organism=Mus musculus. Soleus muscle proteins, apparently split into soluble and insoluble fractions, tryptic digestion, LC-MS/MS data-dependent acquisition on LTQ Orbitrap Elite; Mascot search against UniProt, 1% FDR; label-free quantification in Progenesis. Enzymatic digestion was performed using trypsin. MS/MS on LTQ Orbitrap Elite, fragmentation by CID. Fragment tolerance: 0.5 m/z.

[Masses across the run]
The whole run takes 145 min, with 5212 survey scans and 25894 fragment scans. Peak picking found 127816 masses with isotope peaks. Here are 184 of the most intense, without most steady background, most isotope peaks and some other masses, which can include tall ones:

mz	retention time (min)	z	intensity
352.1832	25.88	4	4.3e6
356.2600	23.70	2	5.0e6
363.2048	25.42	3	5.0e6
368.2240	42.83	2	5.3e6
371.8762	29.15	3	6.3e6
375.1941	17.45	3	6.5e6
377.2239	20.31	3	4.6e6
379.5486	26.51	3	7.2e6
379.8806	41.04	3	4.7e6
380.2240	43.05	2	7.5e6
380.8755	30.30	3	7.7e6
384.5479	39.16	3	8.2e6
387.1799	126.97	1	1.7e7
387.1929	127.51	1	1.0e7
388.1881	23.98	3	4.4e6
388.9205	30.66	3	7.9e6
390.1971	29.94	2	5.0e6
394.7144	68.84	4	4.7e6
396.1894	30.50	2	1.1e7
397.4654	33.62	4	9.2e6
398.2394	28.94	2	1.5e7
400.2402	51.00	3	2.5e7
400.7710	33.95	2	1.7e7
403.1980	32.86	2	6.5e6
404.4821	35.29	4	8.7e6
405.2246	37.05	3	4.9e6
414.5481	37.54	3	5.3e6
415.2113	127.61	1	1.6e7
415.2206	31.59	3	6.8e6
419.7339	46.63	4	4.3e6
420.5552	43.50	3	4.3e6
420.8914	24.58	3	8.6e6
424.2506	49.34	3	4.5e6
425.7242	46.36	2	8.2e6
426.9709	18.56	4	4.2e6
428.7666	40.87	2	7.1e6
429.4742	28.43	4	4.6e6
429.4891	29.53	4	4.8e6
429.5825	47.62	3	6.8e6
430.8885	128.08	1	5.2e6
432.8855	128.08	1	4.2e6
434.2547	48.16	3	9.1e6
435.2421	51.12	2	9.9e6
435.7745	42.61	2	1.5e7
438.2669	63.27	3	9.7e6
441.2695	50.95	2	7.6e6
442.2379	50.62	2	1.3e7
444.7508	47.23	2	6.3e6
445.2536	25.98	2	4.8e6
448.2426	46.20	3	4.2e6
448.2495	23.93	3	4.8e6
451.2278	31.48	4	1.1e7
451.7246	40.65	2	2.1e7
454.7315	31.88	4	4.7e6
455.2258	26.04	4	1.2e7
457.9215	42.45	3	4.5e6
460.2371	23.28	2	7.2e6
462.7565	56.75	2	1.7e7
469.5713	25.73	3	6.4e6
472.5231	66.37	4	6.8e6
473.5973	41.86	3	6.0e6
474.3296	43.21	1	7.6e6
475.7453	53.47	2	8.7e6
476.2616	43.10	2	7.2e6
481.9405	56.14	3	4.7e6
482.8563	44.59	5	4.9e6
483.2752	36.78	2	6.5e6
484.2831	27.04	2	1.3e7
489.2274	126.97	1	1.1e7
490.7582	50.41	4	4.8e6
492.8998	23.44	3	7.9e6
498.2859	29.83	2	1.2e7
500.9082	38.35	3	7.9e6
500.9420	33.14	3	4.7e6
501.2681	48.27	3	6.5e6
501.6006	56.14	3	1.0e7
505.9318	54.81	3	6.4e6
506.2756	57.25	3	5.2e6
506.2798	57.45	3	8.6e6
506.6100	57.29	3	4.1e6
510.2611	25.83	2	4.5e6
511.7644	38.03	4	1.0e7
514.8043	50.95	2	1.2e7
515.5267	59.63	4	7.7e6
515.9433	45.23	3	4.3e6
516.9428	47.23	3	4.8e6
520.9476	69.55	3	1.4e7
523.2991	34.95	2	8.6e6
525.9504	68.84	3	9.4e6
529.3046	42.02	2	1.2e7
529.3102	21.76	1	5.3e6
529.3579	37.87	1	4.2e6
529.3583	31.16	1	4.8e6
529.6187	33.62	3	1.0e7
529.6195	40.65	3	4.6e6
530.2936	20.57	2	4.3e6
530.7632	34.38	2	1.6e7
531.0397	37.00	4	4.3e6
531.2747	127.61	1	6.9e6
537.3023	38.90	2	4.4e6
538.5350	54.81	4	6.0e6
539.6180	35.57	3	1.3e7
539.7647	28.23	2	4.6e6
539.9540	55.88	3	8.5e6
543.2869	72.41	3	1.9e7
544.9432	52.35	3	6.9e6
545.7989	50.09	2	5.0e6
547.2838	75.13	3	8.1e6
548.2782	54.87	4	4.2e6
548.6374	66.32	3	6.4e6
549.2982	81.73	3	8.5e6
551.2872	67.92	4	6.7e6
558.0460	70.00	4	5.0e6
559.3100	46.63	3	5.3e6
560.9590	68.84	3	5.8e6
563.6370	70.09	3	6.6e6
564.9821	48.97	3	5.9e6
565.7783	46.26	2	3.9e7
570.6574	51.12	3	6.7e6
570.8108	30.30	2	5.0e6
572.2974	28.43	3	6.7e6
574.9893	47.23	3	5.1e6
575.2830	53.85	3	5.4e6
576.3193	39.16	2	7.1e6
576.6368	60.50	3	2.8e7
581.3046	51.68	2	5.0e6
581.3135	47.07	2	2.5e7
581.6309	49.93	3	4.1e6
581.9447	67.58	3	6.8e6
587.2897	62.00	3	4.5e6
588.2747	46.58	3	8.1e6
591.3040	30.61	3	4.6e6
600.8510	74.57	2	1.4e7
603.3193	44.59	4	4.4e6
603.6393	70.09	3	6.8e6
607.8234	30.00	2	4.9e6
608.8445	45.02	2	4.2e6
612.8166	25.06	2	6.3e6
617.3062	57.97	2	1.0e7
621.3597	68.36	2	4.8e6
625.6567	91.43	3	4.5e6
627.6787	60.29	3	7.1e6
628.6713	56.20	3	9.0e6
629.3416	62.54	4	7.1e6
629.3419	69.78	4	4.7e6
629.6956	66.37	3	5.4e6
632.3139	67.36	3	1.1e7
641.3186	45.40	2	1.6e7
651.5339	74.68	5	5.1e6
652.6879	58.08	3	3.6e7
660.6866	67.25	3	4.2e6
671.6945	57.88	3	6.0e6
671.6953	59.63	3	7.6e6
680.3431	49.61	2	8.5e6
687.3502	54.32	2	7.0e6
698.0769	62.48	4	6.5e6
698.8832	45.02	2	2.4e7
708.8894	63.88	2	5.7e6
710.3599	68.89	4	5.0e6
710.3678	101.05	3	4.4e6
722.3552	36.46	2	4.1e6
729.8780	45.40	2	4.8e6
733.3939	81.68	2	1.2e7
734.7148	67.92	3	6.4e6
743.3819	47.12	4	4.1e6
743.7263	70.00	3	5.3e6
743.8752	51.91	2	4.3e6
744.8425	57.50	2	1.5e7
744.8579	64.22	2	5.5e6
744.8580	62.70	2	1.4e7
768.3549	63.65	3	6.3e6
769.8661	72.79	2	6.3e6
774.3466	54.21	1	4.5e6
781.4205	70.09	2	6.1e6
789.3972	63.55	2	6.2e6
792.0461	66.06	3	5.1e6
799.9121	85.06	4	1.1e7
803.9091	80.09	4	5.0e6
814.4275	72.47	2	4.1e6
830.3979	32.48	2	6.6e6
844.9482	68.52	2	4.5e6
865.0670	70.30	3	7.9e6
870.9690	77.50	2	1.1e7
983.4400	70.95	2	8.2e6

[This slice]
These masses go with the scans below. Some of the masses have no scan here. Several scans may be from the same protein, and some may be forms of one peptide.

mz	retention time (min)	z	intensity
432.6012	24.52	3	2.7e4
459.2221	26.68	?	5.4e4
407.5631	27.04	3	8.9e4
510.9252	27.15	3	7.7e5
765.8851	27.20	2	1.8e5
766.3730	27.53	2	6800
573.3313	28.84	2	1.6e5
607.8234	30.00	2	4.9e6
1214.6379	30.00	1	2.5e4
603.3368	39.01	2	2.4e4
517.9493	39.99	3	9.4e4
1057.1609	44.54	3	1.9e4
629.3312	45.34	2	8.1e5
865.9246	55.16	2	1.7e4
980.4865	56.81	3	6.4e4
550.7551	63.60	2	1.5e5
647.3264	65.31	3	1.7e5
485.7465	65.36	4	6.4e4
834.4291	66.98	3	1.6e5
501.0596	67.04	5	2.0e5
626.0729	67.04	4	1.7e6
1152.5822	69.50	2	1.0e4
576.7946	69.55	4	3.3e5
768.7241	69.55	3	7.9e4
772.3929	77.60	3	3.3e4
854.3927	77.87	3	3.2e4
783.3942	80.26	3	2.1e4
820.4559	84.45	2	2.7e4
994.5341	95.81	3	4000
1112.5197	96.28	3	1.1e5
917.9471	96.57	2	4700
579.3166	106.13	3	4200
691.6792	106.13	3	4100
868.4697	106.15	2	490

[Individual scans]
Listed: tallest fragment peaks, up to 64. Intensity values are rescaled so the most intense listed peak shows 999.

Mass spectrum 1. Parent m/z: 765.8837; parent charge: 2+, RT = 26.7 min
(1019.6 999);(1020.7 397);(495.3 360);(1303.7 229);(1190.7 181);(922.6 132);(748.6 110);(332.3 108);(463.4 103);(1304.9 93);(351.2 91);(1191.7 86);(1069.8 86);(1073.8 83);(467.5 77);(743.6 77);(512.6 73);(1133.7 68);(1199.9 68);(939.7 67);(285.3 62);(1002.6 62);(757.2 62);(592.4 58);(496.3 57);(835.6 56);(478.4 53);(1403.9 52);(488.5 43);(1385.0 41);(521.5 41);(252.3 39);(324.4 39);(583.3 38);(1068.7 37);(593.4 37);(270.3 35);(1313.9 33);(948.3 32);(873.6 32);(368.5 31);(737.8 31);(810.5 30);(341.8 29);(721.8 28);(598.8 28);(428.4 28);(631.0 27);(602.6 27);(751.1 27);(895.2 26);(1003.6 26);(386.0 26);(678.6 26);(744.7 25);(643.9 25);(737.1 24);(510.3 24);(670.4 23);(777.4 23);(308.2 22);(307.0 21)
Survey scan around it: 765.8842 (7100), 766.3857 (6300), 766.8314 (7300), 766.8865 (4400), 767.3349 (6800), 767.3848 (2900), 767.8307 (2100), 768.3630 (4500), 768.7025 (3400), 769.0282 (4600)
Top candidate: KVLGNPSNEEMNAK
How sure: 99%
Source protein: Myosin light chain 1/3, skeletal muscle isoform (Myl1, P05977)
Annotation:
* 332.3 = y3 +NAK
* 463.4 = y4 +M
* 592.4 = y5 +E
* 835.6 = y7 +NE
* 922.6 = y8 +S
* 1019.6 = y9 +P
* 1133.7 = y10 +N
* 1190.7 = y11 +G
* 1303.7 = y12 +L
* 512.6 = b5
* 810.5 = b8 +PSN
* 939.7 = b9 +E
* 1068.7 = b10 +E
* 1199.9 = b11 +M
* 1002.6 = y9-NH3
* 324.4 = b3-NH3
* 678.6 = b7-H2O
* 757.2 = precursor-H2O^2
* 1003.6 = y9-NH3 iso1
* 1020.7 = y9 iso1
* 1191.7 = y11 iso1
* 1304.9 = y12 iso1

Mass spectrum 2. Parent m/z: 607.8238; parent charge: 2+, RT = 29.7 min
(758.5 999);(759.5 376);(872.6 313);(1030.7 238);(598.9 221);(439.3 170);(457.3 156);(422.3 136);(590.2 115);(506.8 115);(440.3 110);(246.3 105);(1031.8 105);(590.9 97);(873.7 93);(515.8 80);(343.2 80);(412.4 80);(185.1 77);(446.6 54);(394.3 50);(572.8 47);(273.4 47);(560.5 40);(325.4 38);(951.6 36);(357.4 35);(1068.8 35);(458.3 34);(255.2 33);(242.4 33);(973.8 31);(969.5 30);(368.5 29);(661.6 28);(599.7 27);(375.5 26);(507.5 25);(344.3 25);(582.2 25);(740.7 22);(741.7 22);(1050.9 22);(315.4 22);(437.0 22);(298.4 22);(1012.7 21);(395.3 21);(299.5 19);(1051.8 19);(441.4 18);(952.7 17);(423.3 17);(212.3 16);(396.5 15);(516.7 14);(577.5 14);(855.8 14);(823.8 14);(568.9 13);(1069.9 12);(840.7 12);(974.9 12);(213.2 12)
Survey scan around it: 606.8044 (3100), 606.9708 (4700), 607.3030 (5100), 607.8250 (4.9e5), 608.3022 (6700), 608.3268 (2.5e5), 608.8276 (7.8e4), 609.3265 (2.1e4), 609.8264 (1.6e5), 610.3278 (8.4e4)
Top candidate: ALGTNPTNAEVK
How sure: 99%
Source protein: Myosin light chain 1/3, skeletal muscle isoform (Myl1, P05977)
Annotation:
* 246.3 = y2 +VK
* 375.5 = y3 +E
* 446.6 = y4 +A
* 560.5 = y5 +N
* 661.6 = y6 +T
* 758.5 = y7 +P
* 872.6 = y8 +N
* 437.0 = y8^2
* 973.8 = y9 +T
* 1030.7 = y10 +G
* 515.8 = y10^2
* 185.1 = b2 +AL
* 242.4 = b3 +G
* 343.2 = b4 +T
* 457.3 = b5 +N
* 969.5 = b10
* 1068.8 = b11 +V
* 357.4 = y3-H2O
* 740.7 = y7-H2O
* 1012.7 = y10-H2O
* 506.8 = y10-H2O^2
* 325.4 = b4-H2O
* 439.3 = b5-H2O
* 951.6 = b10-H2O
* 315.4 = a4
* 598.9 = precursor-H2O^2
* 458.3 = b5 iso1
* 759.5 = y7 iso1
* 873.7 = y8 iso1
* 974.9 = y9 iso1
* 1031.8 = y10 iso1
* 1069.9 = b11 iso1

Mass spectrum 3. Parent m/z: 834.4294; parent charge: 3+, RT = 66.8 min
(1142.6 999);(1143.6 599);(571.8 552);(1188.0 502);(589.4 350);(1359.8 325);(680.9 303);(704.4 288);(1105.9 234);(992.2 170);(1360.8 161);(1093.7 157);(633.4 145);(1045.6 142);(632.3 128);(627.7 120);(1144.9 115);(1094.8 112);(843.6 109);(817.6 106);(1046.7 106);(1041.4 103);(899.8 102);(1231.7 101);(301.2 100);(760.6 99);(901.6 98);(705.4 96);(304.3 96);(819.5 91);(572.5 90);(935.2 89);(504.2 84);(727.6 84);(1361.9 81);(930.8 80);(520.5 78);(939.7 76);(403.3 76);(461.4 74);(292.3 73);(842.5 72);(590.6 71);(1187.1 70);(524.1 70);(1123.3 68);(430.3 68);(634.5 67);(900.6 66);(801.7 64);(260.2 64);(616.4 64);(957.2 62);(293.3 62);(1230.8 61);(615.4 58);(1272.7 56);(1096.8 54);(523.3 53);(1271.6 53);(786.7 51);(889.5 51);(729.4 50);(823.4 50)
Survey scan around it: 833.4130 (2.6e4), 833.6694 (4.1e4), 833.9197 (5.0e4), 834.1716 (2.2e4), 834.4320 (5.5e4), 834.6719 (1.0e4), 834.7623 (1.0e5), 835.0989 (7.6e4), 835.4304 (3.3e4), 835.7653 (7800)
Top candidate: KYEVLALLYHEPPEDDKASQR
How sure: 99%
Source protein: Calsequestrin-1 (Casq1, O09165)
Annotation:
* 461.4 = y4
* 589.4 = y5 +K
* 819.5 = y7 +DD
* 1045.6 = y9 +PE
* 523.3 = y9^2
* 1142.6 = y10 +P
* 571.8 = y10^2
* 1271.6 = y11 +E
* 786.7 = y13^2 +YH
* 935.2 = y16^2 +ALL
* 1041.4 = y18^2 +VL
* 1105.9 = y19^2 +E
* 1187.1 = y20^2 +Y
* 292.3 = b2 +KY
* 633.4 = b5 +EVL
* 817.6 = b7 +AL
* 1093.7 = b9 +LY
* 1230.8 = b10 +H
* 1359.8 = b11 +E
* 680.9 = b11^2
* 957.2 = b16^2
* 403.3 = b3-H2O
* 615.4 = b5-H2O
* 704.4 = y6 or b6
* 899.8 = b15^2 or y15^2
* 590.6 = y5 iso1
* 634.5 = b5 iso1
* 1046.7 = y9 iso1
* 1094.8 = b9 iso1
* 1143.6 = y10 iso1
* 1360.8 = b11 iso1

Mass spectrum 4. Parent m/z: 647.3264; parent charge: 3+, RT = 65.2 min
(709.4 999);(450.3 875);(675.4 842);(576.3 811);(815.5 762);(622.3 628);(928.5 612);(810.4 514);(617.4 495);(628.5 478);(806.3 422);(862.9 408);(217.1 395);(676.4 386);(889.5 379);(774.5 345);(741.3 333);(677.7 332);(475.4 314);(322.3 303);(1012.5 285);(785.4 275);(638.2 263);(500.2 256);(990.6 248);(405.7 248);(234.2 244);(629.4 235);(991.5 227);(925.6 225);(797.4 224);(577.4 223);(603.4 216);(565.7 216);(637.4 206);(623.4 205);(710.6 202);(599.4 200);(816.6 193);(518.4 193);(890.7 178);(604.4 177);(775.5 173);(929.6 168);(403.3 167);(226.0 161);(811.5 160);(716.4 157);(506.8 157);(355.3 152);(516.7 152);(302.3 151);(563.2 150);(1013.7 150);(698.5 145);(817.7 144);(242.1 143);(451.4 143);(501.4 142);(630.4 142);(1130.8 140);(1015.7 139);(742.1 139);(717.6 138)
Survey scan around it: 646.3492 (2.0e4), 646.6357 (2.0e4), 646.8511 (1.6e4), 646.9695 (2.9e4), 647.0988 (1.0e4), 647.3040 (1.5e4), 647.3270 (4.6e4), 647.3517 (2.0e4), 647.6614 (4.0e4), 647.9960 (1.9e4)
Top candidate: TDLEKDIISDTSGDFRK
How sure: 99%
Source protein: Annexin A2 (Anxa2, P07356)
Annotation:
* 450.3 = y3 +FRK
* 622.3 = y5 +GD
* 709.4 = y6 +S
* 355.3 = y6^2
* 810.4 = y7 +T
* 405.7 = y7^2
* 925.6 = y8 +D
* 1012.5 = y9 +S
* 506.8 = y9^2
* 563.2 = y10^2 +I
* 677.7 = y12^2 +DI
* 741.3 = y13^2 +K
* 806.3 = y14^2 +E
* 862.9 = y15^2 +L
* 217.1 = b2 +TD
* 815.5 = b7
* 928.5 = b8 +I
* 565.7 = b10^2 +SD
* 302.3 = a3
* 451.4 = y3 iso1
* 623.4 = y5 iso1
* 811.5 = y7 iso1
* 816.6 = b7 iso1
* 929.6 = b8 iso1

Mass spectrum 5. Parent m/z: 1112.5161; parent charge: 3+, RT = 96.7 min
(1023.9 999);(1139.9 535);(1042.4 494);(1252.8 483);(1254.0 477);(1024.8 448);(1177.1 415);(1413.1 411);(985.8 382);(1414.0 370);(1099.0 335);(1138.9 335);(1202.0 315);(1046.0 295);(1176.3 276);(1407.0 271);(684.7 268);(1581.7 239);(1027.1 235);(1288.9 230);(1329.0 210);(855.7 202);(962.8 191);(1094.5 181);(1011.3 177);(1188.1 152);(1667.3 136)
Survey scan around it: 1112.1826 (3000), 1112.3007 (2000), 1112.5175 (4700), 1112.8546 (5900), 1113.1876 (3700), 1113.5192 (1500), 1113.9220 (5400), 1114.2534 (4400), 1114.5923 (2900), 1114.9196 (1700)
Top candidate: ALGALVDNC[Carbamidomethyl]APGLC[Carbamidomethyl]PDWEAWDPN[Deamidated]QPVQNAR
How sure: 40%
Runners-up: ALGALVDNC[Carbamidomethyl]APGLC[Carbamidomethyl]PDWEAWDPNQ[Deamidated]PVQNAR (10%)
Source protein: Filamin-C (Flnc, Q8VHX6), if the peptide is right
Annotation (best match):
* 684.7 = y6
* 1024.8 = y9 +PN[Deamidated]Q
* 962.8 = y16^2
* 1042.4 = y17^2 +C[Carbamidomethyl]
* 1176.3 = y20^2 +PGL
* 985.8 = b10
* 1252.8 = b13 +PGL
* 1581.7 = b29^2
* 1099.0 = y18^2 or b20^2
* 1139.9 = y10 or b12

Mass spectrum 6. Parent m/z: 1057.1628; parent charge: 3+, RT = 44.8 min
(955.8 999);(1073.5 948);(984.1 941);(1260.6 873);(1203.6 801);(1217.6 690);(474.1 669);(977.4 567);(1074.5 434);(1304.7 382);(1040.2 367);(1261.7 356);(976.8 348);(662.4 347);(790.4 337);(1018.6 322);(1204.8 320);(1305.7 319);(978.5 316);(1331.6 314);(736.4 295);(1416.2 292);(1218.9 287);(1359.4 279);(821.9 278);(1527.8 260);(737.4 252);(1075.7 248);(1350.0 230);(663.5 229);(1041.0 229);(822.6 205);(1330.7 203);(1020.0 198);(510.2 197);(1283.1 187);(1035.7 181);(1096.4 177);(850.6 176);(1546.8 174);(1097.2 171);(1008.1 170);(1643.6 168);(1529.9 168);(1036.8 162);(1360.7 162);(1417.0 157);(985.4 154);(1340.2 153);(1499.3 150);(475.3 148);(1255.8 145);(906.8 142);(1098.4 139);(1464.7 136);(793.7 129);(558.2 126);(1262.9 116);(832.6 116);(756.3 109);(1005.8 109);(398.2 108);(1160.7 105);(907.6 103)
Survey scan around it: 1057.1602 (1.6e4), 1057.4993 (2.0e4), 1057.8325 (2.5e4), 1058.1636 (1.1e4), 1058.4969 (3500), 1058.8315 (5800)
Top candidate: GGAGPP[Oxidation]GPEGGKGPAGPP[Oxidation]GP[Oxidation]PGASGSP[Oxidation]GLQGMP[Oxidation]GER
How sure: 45%
Runners-up: GGAGP[Oxidation]PGPEGGKGPAGPP[Oxidation]GPP[Oxidation]GASGSP[Oxidation]GLQGMP[Oxidation]GER (25%)
Source protein: Collagen alpha-1(III) chain (Col3a1, P08121), if the peptide is right
Annotation (best match):
* 474.1 = y4
* 662.4 = y6 +GM
* 790.4 = y7 +Q
* 1073.5 = y10 +P[Oxidation]GL
* 1217.6 = y12 +GS
* 1304.7 = y13 +S
* 1529.9 = y16 +PGA
* 821.9 = y17^2 +P[Oxidation]
* 850.6 = y18^2 +G
* 955.8 = y20^2 +PP[Oxidation]
* 984.1 = y21^2 +G
* 1330.7 = y29^2
* 1359.4 = y30^2 +G
* 510.2 = b7
* 736.4 = b9 +PE
* 1035.7 = b13
* 1203.6 = b15 +PA
* 1260.6 = b16 +G
* 1527.8 = b19 +PP[Oxidation]G
* 977.4 = b24^2
* 1005.8 = b25^2 +G
* 1283.1 = b31^2
* 1040.2 = b26-H2O^2
* 906.8 = y19^2 or y30^3
* 1096.4 = y24^2 or b27-H2O^2
* 1160.7 = y11 or y25^2
* 475.3 = y4 iso1
* 1074.5 = y10 iso1
* 1204.8 = b15 iso1
* 1261.7 = b16 iso1
* 1305.7 = y13 iso1

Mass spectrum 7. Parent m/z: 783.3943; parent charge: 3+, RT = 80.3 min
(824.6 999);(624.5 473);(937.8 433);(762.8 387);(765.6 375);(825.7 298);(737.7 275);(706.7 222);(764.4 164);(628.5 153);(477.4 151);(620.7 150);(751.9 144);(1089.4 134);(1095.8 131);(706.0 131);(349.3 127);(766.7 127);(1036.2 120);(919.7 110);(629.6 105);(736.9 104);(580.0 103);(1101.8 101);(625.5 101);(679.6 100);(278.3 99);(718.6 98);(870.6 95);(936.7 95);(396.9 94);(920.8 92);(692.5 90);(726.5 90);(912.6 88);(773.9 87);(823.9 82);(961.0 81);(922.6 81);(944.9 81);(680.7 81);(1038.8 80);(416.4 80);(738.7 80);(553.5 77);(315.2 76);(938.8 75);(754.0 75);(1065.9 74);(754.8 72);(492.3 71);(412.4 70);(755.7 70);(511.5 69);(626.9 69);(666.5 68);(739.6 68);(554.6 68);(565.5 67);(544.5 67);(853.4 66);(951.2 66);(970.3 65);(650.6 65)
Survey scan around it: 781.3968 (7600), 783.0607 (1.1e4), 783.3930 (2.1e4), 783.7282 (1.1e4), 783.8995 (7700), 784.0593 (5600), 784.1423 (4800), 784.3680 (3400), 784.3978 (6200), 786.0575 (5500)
Top candidate: no peptide assigned

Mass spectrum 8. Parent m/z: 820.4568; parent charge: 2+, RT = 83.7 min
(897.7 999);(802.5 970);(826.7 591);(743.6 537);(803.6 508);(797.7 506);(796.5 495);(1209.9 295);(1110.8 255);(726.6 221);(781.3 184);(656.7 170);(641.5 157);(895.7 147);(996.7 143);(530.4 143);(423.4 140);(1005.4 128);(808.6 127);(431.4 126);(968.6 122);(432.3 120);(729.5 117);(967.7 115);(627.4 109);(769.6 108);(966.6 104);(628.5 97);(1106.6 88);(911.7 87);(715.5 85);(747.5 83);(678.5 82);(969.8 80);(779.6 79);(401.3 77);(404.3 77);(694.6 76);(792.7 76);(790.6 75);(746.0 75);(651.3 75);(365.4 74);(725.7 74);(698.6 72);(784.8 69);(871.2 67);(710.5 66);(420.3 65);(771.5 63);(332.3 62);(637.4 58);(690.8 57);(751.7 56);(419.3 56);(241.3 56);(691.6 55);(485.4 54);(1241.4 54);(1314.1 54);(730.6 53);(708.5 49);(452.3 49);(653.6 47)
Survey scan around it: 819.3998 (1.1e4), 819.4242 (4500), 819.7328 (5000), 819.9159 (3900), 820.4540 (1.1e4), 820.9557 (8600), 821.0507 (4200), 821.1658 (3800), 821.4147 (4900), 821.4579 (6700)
Top candidate: SPFVVNVAPPLD[Carbamidomethyl]LSK
How sure: 40%
Runners-up: SPFVVNVAPPLDLSK[Carbamidomethyl] (25%)
Source protein: Filamin-C (Flnc, Q8VHX6), if the peptide is right
Annotation (best match):
* 729.5 = y6
* 826.7 = y7 +P
* 897.7 = y8 +A
* 996.7 = y9 +V
* 1110.8 = y10 +N
* 1209.9 = y11 +V
* 332.3 = b3 +SPF
* 431.4 = b4 +V
* 530.4 = b5 +V
* 743.6 = b7 +NV
* 911.7 = b9 +AP
* 808.6 = y7-H2O
* 627.4 = b6-NH3
* 725.7 = b7-H2O
* 726.6 = b7-NH3
* 797.7 = b8-NH3
* 730.6 = y6 iso1

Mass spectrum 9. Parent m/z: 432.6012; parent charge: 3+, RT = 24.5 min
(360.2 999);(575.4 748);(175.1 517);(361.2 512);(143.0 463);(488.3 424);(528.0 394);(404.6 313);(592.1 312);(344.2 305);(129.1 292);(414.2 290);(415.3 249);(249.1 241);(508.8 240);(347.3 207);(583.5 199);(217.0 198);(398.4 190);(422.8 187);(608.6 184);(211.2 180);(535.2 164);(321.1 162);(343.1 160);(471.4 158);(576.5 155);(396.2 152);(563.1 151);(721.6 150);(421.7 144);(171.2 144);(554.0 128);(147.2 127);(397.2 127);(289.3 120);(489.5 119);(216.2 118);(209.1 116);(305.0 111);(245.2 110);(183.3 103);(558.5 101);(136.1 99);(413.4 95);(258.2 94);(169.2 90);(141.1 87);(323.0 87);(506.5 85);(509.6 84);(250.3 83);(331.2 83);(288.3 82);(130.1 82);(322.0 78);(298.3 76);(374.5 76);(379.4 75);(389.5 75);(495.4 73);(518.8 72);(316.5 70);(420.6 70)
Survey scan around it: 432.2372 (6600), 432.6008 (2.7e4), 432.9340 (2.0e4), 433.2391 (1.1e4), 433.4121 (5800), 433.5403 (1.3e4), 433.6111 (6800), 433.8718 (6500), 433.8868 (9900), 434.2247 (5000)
Top candidate: IKRPLLSQANR
How sure: 99%
Source protein: Actin-binding Rho-activating protein (Abra, Q8BUZ1)
Annotation:
* 175.1 = y1 +R
* 289.3 = y2 +N
* 360.2 = y3 +A
* 488.3 = y4 +Q
* 575.4 = y5 +S
* 288.3 = y5^2
* 528.0 = y9^2
* 592.1 = y10^2 +K
* 398.4 = b3 +IKR
* 495.4 = b4 +P
* 305.0 = b5^2 +L
* 721.6 = b6 +L
* 404.6 = b7^2 +S
* 518.8 = y9-H2O^2
* 489.5 = y4 iso1
* 576.5 = y5 iso1

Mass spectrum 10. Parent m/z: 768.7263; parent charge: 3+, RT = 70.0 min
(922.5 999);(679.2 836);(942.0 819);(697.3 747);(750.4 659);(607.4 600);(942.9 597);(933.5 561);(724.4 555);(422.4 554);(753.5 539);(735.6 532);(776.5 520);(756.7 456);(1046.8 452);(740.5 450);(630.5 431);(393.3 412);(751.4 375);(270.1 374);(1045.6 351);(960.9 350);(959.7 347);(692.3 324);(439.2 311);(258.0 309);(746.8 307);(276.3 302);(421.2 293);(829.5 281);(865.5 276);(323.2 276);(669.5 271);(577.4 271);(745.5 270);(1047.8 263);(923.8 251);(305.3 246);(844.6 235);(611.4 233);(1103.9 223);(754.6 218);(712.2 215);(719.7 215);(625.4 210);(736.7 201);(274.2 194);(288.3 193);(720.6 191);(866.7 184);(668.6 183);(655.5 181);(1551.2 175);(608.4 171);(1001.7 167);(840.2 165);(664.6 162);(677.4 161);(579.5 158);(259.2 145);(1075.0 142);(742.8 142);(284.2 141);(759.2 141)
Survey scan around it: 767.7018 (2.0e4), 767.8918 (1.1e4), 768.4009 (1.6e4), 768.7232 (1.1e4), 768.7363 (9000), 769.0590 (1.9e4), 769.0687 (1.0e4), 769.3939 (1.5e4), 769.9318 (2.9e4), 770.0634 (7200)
Top candidate: ETAHWKPPPWN[Deamidated]DVDILKEK
How sure: 95%
Source protein: NADH dehydrogenase [ubiquinone] iron-sulfur protein 2, mitochondrial (Ndufs2, Q91WD5)
Annotation:
* 276.3 = y2 +EK
* 630.5 = y5 +ILK
* 745.5 = y6 +D
* 844.6 = y7 +V
* 959.7 = y8 +D
* 679.2 = y11^2 +PWN[Deamidated]
* 776.5 = y13^2 +PP
* 933.5 = y15^2 +WK
* 668.6 = y16^3 +H
* 692.3 = y17^3 +A
* 439.2 = b4
* 625.4 = b5 +W
* 753.5 = b6 +K
* 677.4 = b17^3
* 284.2 = b3-H2O
* 664.6 = b11-H2O^2
* 942.0 = b16-H2O^2
* 274.2 = a3
* 421.2 = b4-H2O or y10^3
* 754.6 = b6 iso1

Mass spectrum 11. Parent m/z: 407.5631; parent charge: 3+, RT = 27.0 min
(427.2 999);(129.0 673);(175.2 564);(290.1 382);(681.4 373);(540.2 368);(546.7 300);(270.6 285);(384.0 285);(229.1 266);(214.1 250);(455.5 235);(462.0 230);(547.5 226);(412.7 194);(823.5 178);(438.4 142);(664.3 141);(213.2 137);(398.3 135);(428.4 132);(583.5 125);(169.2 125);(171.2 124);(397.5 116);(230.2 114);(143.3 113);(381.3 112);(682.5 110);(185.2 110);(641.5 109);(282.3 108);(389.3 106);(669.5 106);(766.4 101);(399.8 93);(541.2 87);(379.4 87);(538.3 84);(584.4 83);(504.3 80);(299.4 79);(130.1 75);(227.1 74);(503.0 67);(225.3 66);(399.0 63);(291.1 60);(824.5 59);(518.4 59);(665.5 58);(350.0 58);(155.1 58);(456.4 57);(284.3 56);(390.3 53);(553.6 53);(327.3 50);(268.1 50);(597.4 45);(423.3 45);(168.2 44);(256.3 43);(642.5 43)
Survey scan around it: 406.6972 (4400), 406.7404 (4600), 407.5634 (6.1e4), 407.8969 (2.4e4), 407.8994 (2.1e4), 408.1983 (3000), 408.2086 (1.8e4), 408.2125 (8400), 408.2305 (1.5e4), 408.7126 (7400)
Top candidate: KGLVGPELHDR
How sure: 99%
Source protein: Plectin (Plec, Q9QXS1)
Annotation:
* 175.2 = y1 +R
* 290.1 = y2 +D
* 427.2 = y3 +H
* 214.1 = y3^2
* 540.2 = y4 +L
* 669.5 = y5 +E
* 766.4 = y6 +P
* 384.0 = y6^2
* 823.5 = y7 +G
* 412.7 = y7^2
* 462.0 = y8^2 +V
* 518.4 = y9^2 +L
* 546.7 = y10^2 +G
* 299.4 = b3 +KGL
* 398.3 = b4 +V
* 455.5 = b5 +G
* 681.4 = b7 +PE
* 168.2 = b2-H2O
* 169.2 = b2-NH3
* 282.3 = b3-NH3
* 381.3 = b4-NH3
* 456.4 = b5 iso1
* 541.2 = y4 iso1
* 682.5 = b7 iso1
* 824.5 = y7 iso1

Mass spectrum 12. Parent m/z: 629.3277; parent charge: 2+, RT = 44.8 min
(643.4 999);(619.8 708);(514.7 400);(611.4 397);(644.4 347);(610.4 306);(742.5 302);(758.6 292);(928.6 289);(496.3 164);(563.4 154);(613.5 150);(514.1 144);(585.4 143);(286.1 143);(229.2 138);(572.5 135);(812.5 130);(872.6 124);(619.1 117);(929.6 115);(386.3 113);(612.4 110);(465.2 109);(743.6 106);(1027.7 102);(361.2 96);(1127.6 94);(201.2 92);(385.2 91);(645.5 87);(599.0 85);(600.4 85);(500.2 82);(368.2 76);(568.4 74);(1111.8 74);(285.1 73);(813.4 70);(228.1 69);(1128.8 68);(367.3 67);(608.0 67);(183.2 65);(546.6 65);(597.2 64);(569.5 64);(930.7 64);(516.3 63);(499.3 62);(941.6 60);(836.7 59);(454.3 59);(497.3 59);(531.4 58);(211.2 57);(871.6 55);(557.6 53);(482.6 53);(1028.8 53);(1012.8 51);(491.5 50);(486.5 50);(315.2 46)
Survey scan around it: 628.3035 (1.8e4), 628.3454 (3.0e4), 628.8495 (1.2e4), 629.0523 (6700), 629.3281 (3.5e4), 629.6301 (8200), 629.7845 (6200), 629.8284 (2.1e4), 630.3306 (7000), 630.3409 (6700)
Against scan 2, the neutral mass is about 43.01 Da heavier. Shared peaks include that scan's y7 and y8. Shifted by that mass: scan 2's b3 to 285.1, b4 to 386.3, b5 to 500.2, b11 to 1111.8.
Top candidate: [Carbamyl]-ALGTNPTNAEVK
How sure: 90%
Source protein: Myosin light chain 1/3, skeletal muscle isoform (Myl1, P05977)
Annotation:
* 758.6 = y7
* 872.6 = y8 +N
* 572.5 = y11^2 +LGT
* 285.1 = b3 +[Carbamyl]-ALG
* 386.3 = b4 +T
* 500.2 = b5 +N
* 597.2 = b6 +P
* 812.5 = b8 +TN
* 1111.8 = b11 +AEV
* 229.2 = y2-NH3
* 563.4 = y11-H2O^2
* 368.2 = b4-H2O
* 813.4 = b8 iso1

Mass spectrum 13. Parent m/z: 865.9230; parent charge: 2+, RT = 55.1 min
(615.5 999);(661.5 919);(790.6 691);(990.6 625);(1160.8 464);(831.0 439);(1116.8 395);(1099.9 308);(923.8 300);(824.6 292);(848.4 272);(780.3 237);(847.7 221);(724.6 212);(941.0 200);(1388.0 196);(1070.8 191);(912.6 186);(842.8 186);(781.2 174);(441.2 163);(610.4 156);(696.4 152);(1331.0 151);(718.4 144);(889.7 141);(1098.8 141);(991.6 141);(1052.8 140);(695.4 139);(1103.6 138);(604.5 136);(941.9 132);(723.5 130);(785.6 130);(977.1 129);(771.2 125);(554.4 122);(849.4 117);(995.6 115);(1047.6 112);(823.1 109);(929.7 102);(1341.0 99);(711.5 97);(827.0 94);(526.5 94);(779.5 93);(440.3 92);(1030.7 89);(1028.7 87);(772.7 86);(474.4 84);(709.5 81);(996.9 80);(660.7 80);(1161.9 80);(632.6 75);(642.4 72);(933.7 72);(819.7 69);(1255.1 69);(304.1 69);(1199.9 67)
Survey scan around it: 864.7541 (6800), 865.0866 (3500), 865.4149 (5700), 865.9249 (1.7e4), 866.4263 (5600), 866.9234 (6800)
Top candidate: unassigned

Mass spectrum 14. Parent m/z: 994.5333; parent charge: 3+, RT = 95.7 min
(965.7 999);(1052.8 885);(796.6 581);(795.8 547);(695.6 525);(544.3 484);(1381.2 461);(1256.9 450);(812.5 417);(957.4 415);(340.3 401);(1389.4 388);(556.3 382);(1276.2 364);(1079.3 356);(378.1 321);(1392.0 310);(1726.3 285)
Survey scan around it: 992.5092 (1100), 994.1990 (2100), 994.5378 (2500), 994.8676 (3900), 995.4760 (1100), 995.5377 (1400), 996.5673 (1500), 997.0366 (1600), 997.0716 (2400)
Top candidate: LLGWIQNKVPQ[Deamidated]LPITNFNRDWQDGK
How sure: 20%
Runners-up: LLGWIQNKVPQLPITNFN[Deamidated]RDWQDGK (15%); LLGWIQNKVPQLPITN[Deamidated]FNRDWQDGK (10%); LLGWIQNKVPQLPITNFNRDWQ[Deamidated]DGK (5%)
Source protein: Filamin-C (Flnc, Q8VHX6), if the peptide is right
Annotation (best match):
* 795.8 = y13^2
* 965.7 = y16^2 +PQ[Deamidated]L
* 1079.3 = y18^2 +KV
* 1256.9 = y21^2 +IQN
* 1052.8 = b9
* 1392.0 = b12 +PQ[Deamidated]L

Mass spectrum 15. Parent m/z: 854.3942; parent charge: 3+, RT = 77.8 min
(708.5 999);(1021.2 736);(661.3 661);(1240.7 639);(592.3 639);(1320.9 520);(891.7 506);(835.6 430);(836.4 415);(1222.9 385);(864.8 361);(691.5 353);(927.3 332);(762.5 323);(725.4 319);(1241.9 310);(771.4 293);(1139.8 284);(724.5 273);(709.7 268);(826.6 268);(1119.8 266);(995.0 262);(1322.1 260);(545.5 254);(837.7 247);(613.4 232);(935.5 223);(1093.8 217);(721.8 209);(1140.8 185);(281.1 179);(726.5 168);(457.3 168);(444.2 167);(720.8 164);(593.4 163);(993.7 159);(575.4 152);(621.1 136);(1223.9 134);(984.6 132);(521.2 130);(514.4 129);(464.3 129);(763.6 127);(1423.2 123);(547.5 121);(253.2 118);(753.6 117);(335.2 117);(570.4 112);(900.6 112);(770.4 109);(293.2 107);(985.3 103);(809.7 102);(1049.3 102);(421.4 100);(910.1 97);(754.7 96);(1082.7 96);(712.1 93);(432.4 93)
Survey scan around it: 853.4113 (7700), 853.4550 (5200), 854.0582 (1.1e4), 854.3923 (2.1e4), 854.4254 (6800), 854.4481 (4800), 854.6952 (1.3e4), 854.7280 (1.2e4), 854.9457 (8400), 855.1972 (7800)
Top candidate: KM[Oxidation]ESDLTQLQTEVEEAVQEC[Carbamidomethyl]R + a sodium ion in place of a proton (+21.982 Da) (site open)
How sure: 90%
Source protein: Myosin-6 (Myh6, Q02566)
Annotation:
* 335.2 = y2 +C[Carbamidomethyl]R
* 464.3 = y3 +E
* 592.3 = y4 +Q
* 691.5 = y5 +V
* 762.5 = y6 +A
* 891.7 = y7 +E
* 1119.8 = y9 +VE
* 514.4 = b4
* 771.4 = b13^2
* 900.6 = b15^2 +EE
* 575.4 = y4-NH3
* 724.5 = b6-H2O
* 725.4 = b6-NH3
* 826.6 = b7-NH3
* 927.3 = b16-H2O^2
* 593.4 = y4 iso1
* 726.5 = b6-NH3 iso1
* 763.6 = y6 iso1

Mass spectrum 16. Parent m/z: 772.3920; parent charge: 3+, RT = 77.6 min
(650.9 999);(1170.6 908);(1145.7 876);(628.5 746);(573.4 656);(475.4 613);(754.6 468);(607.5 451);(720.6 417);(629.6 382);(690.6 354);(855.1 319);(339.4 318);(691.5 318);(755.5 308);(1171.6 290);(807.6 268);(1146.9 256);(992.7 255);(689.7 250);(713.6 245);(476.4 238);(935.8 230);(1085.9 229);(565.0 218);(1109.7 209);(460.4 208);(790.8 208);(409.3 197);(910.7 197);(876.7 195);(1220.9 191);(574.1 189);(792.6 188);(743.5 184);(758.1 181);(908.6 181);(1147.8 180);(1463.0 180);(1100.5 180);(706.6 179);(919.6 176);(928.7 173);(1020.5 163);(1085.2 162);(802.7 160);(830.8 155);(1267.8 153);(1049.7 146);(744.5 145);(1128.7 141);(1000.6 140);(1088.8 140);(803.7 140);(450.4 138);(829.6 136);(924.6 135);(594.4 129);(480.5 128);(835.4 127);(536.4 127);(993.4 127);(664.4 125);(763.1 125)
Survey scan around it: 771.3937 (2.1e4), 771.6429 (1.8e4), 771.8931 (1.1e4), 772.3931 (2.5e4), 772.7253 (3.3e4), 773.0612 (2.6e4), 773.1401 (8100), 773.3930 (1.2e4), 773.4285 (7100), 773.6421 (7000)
Top candidate: VFGAHQAC[Carbamidomethyl]EVAPLQSIFQGQK
How sure: 99%
Source protein: E3 ubiquitin-protein ligase TRIM63 (Trim63, Q38HM4)
Annotation:
* 460.4 = y4
* 607.5 = y5 +F
* 720.6 = y6 +I
* 807.6 = y7 +S
* 935.8 = y8 +Q
* 1145.7 = y10 +PL
* 573.4 = y10^2
* 1000.6 = b9
* 1170.6 = b11 +VA
* 1267.8 = b12 +P
* 855.1 = b16^2
* 928.7 = b17^2 +F
* 992.7 = b18^2 +Q
* 1085.2 = b20^2 +GQ
* 919.6 = b17-H2O^2
* 1146.9 = y10 iso1
* 1171.6 = b11 iso1

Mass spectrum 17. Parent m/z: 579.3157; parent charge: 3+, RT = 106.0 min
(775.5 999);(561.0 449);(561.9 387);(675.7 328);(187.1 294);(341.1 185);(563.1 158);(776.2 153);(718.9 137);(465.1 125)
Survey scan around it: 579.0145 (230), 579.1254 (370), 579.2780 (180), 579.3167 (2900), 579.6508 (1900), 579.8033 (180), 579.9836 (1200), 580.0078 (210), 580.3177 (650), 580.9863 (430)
Top candidate: SVLNSSKHPGLQTLSAP
How sure: 90%
Source protein: Lectin-like transmembrane protein (Klra17, Q588F5)
Annotation:
* 718.9 = y14^2
* 561.0 = b11^2
* 675.7 = b13^2 +QT
* 187.1 = y2 or b2
* 775.5 = y15^2 or b15^2

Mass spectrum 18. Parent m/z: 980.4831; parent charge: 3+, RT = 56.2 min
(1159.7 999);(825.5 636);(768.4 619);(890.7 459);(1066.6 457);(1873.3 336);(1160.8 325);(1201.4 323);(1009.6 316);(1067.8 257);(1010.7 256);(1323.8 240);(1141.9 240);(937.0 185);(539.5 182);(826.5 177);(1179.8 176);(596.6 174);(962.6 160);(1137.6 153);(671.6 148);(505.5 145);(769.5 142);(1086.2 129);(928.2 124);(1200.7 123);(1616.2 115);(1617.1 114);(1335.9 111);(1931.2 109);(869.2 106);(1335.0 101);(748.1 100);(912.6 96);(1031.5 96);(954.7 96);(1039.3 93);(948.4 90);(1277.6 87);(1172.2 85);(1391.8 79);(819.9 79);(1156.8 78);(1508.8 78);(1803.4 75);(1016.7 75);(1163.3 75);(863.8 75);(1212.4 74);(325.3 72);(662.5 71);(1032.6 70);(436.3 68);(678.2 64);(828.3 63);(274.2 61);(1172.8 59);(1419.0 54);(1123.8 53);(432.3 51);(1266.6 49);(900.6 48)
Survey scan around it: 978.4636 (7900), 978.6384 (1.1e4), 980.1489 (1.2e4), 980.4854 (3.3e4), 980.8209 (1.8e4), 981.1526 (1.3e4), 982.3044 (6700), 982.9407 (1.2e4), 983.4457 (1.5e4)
Top candidate: unknown

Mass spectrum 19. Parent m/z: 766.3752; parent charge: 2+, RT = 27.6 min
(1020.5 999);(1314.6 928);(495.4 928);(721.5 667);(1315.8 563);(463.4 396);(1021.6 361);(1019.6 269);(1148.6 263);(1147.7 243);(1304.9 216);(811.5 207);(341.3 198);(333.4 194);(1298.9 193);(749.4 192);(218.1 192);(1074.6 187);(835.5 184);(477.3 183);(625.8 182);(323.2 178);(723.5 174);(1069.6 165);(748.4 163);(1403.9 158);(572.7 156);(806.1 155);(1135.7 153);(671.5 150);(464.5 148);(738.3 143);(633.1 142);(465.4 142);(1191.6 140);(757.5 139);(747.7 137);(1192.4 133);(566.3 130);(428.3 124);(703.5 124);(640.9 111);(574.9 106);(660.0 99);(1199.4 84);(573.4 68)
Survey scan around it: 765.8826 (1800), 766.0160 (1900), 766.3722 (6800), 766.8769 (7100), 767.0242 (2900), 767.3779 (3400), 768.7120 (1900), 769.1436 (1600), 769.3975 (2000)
Top candidate: KVLGNPSN[Deamidated]EEMNAK
How sure: 85%
Runners-up: KVLGNPSNEEMN[Deamidated]AK (10%)
Source protein: Myosin light chain 1/3, skeletal muscle isoform (Myl1, P05977)
Annotation (best match):
* 218.1 = y2 +AK
* 463.4 = y4 +MN
* 721.5 = y6 +EE
* 1020.5 = y9 +PSN[Deamidated]
* 1191.6 = y11 +GN
* 1403.9 = y13 +VL
* 341.3 = b3 +KVL
* 811.5 = b8
* 1069.6 = b10 +EE
* 1314.6 = b12 +MN
* 703.5 = y6-H2O
* 323.2 = b3-H2O
* 495.4 = b5-NH3
* 757.5 = precursor-H2O^2
* 464.5 = y4 iso1
* 1021.6 = y9 iso1
* 1315.8 = b12 iso1

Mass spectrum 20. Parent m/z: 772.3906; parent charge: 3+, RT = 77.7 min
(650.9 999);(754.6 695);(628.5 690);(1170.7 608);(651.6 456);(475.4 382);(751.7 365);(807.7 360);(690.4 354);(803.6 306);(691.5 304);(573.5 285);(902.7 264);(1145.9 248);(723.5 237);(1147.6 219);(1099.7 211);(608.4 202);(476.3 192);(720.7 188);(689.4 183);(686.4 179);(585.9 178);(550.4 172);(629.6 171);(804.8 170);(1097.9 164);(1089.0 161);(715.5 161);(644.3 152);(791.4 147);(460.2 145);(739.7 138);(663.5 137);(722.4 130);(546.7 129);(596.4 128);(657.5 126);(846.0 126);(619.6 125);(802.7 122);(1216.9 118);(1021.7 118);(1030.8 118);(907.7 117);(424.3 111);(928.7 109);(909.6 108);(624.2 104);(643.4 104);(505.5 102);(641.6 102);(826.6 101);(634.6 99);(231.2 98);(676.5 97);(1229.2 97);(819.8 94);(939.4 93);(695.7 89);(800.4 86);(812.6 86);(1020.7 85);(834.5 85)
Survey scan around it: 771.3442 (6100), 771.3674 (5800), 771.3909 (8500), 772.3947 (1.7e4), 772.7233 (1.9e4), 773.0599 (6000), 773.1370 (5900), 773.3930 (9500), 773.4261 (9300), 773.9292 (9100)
The same precursor as scan 16 and at about the same time. The peaks in common include scan 16's b11, b17^2, y6, y7, y10 and y10^2.
Top candidate: VFGAHQAC[Carbamidomethyl]EVAPLQSIFQGQK
How sure: 99%
Source protein: E3 ubiquitin-protein ligase TRIM63 (Trim63, Q38HM4)
Annotation:
* 720.7 = y6
* 807.7 = y7 +S
* 1145.9 = y10 +PLQ
* 573.5 = y10^2
* 1216.9 = y11 +A
* 902.7 = y16^2
* 1099.7 = b10
* 550.4 = b10^2
* 1170.7 = b11 +A
* 585.9 = b11^2
* 634.6 = b12^2 +P
* 928.7 = b17^2
* 1030.8 = y9-H2O

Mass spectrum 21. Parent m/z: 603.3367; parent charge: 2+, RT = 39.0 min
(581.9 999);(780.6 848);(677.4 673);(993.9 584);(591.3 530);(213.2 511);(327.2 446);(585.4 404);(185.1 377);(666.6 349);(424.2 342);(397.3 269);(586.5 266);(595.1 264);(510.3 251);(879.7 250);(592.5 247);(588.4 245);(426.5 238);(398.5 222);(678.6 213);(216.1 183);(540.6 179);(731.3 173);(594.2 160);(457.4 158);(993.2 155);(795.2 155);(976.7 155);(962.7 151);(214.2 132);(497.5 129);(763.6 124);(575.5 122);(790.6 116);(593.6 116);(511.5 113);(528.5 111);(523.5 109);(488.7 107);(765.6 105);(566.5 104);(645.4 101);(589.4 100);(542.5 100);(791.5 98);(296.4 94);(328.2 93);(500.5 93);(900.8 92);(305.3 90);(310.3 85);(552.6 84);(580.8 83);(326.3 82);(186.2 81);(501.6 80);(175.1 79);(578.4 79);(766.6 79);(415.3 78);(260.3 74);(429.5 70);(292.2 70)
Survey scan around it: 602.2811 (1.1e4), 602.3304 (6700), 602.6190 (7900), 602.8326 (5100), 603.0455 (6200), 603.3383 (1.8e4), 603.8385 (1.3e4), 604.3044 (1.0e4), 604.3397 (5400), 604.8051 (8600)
Top candidate: VINVNAK[Carbamyl]NYK
How sure: 90%
Source protein: Calsequestrin-1 (Casq1, O09165)
Annotation:
* 424.2 = y3 +NYK
* 666.6 = y5 +AK[Carbamyl]
* 780.6 = y6 +N
* 879.7 = y7 +V
* 993.9 = y8 +N
* 497.5 = y8^2
* 213.2 = b2 +VI
* 327.2 = b3 +N
* 426.5 = b4 +V
* 540.6 = b5 +N
* 292.2 = y2-H2O
* 578.4 = y4-NH3
* 763.6 = y6-NH3
* 523.5 = b5-NH3
* 765.6 = b7-NH3
* 185.1 = a2
* 310.3 = y2 or b3-NH3

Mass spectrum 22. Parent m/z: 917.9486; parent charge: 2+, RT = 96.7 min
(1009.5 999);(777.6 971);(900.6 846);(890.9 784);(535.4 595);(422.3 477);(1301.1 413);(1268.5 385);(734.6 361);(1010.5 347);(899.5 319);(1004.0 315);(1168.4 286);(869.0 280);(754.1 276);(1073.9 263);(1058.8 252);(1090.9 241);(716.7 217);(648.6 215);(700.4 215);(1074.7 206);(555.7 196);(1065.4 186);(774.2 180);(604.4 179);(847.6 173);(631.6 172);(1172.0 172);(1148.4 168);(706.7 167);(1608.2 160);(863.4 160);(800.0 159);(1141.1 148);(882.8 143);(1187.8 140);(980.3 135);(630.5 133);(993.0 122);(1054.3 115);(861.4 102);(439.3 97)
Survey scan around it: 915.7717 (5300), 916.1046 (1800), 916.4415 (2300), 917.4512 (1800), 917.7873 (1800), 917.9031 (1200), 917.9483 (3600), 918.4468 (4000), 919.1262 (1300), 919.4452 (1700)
Top candidate: [Carbamidomethyl]-GLGTDEDSLIEIIC[Carbamidomethyl]SR
How sure: 70%
Source protein: Annexin A2 (Anxa2, P07356), if the peptide is right
Annotation:
* 422.3 = y3 +C[Carbamidomethyl]SR
* 535.4 = y4 +I
* 648.6 = y5 +I
* 777.6 = y6 +E
* 890.9 = y7 +I
* 1004.0 = y8 +L
* 1090.9 = y9 +S
* 1608.2 = y14
* 861.4 = y15^2 +L
* 630.5 = b6
* 1058.8 = b10
* 1187.8 = b11 +E
* 1301.1 = b12 +I
* 631.6 = y5-NH3
* 1073.9 = y9-NH3
* 716.7 = y12-H2O^2

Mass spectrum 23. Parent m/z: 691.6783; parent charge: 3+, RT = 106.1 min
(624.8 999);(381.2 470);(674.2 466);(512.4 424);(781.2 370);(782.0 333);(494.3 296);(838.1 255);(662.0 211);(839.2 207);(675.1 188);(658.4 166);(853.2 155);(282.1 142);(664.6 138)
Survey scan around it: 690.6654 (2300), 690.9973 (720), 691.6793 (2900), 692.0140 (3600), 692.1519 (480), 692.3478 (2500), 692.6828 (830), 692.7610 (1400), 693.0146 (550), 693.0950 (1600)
Top candidate: LLTSPDVSYDEARNLHN[Deamidated]K
How sure: 15%
Runners-up: LLTSPDVSYDEARN[Deamidated]LHNK (10%); LLTSPDVSYDEAR[Deamidated]NLHNK (5%)
Source protein: Spectrin beta chain, erythrocytic (Sptb, P15508), if the peptide is right
Annotation (best match):
* 853.2 = y7
* 674.2 = y11^2
* 838.1 = b15^2
* 381.2 = y3-H2O
* 494.3 = b5-H2O or y4-H2O
* 512.4 = y4 or b5
* 781.2 = y13^2 or b14^2

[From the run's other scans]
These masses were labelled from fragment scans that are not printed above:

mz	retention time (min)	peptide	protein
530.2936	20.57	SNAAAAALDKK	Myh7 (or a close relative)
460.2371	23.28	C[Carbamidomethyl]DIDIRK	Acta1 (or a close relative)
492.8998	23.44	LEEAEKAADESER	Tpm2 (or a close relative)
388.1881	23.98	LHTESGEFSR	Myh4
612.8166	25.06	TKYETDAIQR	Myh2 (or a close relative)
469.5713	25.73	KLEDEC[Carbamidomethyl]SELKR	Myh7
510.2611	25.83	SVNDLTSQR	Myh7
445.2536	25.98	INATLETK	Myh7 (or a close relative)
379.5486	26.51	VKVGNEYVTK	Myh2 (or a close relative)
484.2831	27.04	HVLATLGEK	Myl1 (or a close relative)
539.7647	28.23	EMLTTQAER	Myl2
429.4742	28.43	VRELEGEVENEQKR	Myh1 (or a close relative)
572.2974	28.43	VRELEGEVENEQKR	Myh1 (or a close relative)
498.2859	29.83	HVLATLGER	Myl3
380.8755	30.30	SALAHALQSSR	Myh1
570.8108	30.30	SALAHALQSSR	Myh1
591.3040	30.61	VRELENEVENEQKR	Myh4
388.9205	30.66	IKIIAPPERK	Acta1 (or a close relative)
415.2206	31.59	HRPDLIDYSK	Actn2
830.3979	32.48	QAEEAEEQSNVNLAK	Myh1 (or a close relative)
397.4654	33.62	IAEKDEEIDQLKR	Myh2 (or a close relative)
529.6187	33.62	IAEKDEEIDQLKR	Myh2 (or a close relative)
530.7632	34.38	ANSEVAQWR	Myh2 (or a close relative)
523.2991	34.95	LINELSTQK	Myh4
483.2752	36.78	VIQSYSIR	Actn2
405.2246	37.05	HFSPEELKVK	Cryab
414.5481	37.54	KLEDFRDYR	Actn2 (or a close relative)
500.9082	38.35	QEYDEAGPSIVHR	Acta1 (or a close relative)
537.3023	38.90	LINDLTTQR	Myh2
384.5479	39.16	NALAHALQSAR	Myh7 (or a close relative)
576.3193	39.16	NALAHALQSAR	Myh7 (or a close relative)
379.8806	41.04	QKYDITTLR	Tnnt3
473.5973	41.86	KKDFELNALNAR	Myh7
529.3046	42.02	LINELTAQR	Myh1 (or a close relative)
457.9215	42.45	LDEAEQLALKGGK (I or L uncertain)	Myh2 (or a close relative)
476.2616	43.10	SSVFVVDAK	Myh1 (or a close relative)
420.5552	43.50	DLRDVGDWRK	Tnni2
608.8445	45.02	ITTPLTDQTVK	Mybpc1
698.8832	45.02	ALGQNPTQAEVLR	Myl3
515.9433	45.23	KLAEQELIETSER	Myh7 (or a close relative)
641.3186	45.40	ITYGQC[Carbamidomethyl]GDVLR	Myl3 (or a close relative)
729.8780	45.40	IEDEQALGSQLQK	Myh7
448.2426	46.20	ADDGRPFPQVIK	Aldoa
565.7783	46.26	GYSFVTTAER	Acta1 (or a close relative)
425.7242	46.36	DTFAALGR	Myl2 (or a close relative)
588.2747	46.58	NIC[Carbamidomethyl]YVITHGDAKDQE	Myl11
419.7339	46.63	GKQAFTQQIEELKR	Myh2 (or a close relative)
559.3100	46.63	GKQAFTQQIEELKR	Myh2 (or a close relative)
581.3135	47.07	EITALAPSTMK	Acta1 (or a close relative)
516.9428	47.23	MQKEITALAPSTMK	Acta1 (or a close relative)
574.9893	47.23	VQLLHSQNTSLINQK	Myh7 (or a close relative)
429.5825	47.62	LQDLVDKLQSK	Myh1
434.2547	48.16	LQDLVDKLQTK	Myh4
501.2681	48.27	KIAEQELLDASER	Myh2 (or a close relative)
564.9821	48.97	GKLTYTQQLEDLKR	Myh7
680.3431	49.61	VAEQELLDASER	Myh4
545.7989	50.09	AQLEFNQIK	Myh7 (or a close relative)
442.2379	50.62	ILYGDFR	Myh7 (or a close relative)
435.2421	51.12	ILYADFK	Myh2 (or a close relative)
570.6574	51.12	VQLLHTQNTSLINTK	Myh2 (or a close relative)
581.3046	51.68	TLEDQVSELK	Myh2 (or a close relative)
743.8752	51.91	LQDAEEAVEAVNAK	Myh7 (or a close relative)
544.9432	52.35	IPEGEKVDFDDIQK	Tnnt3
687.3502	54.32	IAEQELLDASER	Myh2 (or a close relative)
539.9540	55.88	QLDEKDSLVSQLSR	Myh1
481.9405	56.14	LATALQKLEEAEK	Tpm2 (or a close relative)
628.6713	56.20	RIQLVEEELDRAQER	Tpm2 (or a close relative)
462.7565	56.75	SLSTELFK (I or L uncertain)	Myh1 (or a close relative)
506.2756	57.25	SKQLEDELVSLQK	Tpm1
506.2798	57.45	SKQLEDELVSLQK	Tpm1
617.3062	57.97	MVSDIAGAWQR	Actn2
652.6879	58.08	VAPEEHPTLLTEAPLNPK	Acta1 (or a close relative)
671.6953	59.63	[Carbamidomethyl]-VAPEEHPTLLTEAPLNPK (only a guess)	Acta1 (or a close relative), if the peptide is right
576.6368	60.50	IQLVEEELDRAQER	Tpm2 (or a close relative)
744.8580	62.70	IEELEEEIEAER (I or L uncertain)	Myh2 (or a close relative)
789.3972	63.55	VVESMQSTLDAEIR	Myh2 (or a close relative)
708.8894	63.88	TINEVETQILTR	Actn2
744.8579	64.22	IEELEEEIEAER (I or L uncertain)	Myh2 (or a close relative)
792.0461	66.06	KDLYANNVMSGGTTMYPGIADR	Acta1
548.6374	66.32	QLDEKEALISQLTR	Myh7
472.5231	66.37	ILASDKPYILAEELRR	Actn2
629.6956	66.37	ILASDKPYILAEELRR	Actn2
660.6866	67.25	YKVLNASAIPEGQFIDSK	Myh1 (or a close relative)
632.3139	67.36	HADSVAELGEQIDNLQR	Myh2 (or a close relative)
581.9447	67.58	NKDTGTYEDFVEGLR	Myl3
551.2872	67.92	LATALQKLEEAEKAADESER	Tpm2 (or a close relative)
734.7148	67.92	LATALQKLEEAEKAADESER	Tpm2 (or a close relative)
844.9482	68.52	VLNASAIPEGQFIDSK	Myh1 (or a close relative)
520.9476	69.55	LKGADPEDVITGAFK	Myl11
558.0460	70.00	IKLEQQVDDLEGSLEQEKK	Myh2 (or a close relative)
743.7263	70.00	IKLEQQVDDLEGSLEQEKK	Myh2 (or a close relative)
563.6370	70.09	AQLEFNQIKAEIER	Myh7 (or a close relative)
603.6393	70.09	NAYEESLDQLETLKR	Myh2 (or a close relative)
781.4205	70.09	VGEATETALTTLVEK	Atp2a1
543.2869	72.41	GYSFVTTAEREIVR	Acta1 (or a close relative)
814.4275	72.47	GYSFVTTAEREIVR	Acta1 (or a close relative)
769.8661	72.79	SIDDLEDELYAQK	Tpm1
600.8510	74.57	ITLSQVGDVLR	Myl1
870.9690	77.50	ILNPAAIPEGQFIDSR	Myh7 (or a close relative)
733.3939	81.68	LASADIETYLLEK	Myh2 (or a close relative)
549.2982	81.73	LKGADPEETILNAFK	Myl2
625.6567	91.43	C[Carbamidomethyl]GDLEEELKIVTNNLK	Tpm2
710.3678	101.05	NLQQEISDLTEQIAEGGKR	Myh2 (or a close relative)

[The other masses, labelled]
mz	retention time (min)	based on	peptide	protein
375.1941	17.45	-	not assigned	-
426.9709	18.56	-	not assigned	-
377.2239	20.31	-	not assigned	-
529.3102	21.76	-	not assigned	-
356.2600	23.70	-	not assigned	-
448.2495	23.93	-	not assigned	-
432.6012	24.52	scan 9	IKRPLLSQANR	Abra
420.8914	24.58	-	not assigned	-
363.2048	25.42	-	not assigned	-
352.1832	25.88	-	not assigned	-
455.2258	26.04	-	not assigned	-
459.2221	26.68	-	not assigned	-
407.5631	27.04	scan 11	KGLVGPELHDR	Plec
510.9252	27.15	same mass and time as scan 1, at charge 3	KVLGNPSNEEMNAK	Myl1
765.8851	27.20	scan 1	KVLGNPSNEEMNAK	Myl1
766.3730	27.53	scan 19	KVLGNPSN[Deamidated]EEMNAK (site uncertain)	Myl1
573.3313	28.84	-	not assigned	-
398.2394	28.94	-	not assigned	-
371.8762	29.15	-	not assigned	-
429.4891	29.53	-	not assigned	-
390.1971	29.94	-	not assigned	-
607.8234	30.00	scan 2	ALGTNPTNAEVK	Myl1
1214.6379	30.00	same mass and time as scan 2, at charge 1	ALGTNPTNAEVK	Myl1
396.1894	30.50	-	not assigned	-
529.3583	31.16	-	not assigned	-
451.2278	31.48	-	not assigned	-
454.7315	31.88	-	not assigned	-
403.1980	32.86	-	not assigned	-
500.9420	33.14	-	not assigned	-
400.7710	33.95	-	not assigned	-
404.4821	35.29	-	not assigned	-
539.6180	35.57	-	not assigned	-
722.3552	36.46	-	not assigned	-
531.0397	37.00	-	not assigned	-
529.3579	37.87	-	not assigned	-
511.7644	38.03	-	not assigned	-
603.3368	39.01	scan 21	VINVNAK[Carbamyl]NYK	Casq1
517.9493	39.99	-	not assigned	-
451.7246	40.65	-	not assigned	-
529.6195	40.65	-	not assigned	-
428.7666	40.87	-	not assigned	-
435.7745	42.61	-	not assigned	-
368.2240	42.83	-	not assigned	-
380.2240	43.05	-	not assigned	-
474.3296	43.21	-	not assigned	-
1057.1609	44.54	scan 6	GGAGPP[Oxidation]GPEGGKGPAGPP[Oxidation]GP[Oxidation]PGASGSP[Oxidation]GLQGMP[Oxidation]GER (only a guess)	Col3a1, if the peptide is right
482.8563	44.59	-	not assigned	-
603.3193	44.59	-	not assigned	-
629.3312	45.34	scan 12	[Carbamyl]-ALGTNPTNAEVK	Myl1
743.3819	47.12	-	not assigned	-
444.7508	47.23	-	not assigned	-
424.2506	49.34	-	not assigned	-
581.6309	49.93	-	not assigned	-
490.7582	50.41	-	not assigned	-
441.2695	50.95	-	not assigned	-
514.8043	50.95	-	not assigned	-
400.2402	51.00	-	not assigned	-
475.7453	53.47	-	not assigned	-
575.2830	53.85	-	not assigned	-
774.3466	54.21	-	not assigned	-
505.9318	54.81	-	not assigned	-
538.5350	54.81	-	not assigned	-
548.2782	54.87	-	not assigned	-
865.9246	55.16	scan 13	not assigned	-
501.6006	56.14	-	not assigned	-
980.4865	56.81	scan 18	not assigned	-
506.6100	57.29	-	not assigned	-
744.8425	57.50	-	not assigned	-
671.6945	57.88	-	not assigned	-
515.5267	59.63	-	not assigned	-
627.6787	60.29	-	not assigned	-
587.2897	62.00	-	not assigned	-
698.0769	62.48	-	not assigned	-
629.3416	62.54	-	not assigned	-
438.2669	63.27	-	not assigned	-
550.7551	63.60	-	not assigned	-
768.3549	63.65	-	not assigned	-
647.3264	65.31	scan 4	TDLEKDIISDTSGDFRK	Anxa2
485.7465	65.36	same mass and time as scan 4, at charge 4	TDLEKDIISDTSGDFRK	Anxa2
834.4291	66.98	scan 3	KYEVLALLYHEPPEDDKASQR	Casq1
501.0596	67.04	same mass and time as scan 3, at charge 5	KYEVLALLYHEPPEDDKASQR	Casq1
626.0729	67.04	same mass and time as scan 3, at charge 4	KYEVLALLYHEPPEDDKASQR	Casq1
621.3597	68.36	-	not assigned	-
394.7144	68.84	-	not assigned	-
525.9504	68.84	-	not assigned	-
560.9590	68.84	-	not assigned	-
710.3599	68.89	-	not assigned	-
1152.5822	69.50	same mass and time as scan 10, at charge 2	ETAHWKPPPWN[Deamidated]DVDILKEK	Ndufs2
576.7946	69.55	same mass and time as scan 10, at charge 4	ETAHWKPPPWN[Deamidated]DVDILKEK	Ndufs2
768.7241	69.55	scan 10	ETAHWKPPPWN[Deamidated]DVDILKEK	Ndufs2
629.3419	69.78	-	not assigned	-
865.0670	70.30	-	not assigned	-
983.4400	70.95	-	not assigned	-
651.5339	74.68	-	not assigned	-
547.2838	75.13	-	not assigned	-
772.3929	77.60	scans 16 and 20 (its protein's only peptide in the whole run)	VFGAHQAC[Carbamidomethyl]EVAPLQSIFQGQK	Trim63 (rests on one peptide)
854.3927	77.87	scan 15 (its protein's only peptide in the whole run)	KM[Oxidation]ESDLTQLQTEVEEAVQEC[Carbamidomethyl]R with a sodium ion in place of a proton (+21.982 Da) (unlocalised)	Myh6 (rests on one peptide)
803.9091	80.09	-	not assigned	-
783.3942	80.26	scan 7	not assigned	-
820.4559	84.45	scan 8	SPFVVNVAPPLD[Carbamidomethyl]LSK (only a guess)	Flnc, if the peptide is right
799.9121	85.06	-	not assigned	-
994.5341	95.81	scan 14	LLGWIQNKVPQ[Deamidated]LPITNFNRDWQDGK (only a guess)	Flnc, if the peptide is right
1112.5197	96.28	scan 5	ALGALVDNC[Carbamidomethyl]APGLC[Carbamidomethyl]PDWEAWDPN[Deamidated]QPVQNAR (only a guess)	Flnc, if the peptide is right
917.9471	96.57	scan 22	[Carbamidomethyl]-GLGTDEDSLIEIIC[Carbamidomethyl]SR (uncertain)	Anxa2, if the peptide is right
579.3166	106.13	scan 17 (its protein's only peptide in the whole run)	SVLNSSKHPGLQTLSAP	Klra17 (rests on one peptide)
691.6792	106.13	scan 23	LLTSPDVSYDEARNLHN[Deamidated]K (only a guess)	Sptb, if the peptide is right
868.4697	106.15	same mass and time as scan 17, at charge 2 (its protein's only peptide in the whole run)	SVLNSSKHPGLQTLSAP	Klra17 (rests on one peptide)
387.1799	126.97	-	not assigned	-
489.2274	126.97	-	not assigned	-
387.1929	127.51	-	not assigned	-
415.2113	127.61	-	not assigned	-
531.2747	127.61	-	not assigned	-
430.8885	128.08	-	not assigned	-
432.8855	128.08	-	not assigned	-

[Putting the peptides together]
- Scans 1, 2, 12 and 19: 2 peptides of Myosin light chain 1/3, skeletal muscle isoform (Myl1, P05977). These scans cover residues 75-100 of its 188 residues.
- Scans 3 and 21: 2 peptides of Calsequestrin-1 (Casq1, O09165). These scans cover residues 49-58 and 63-83 of its 405 residues.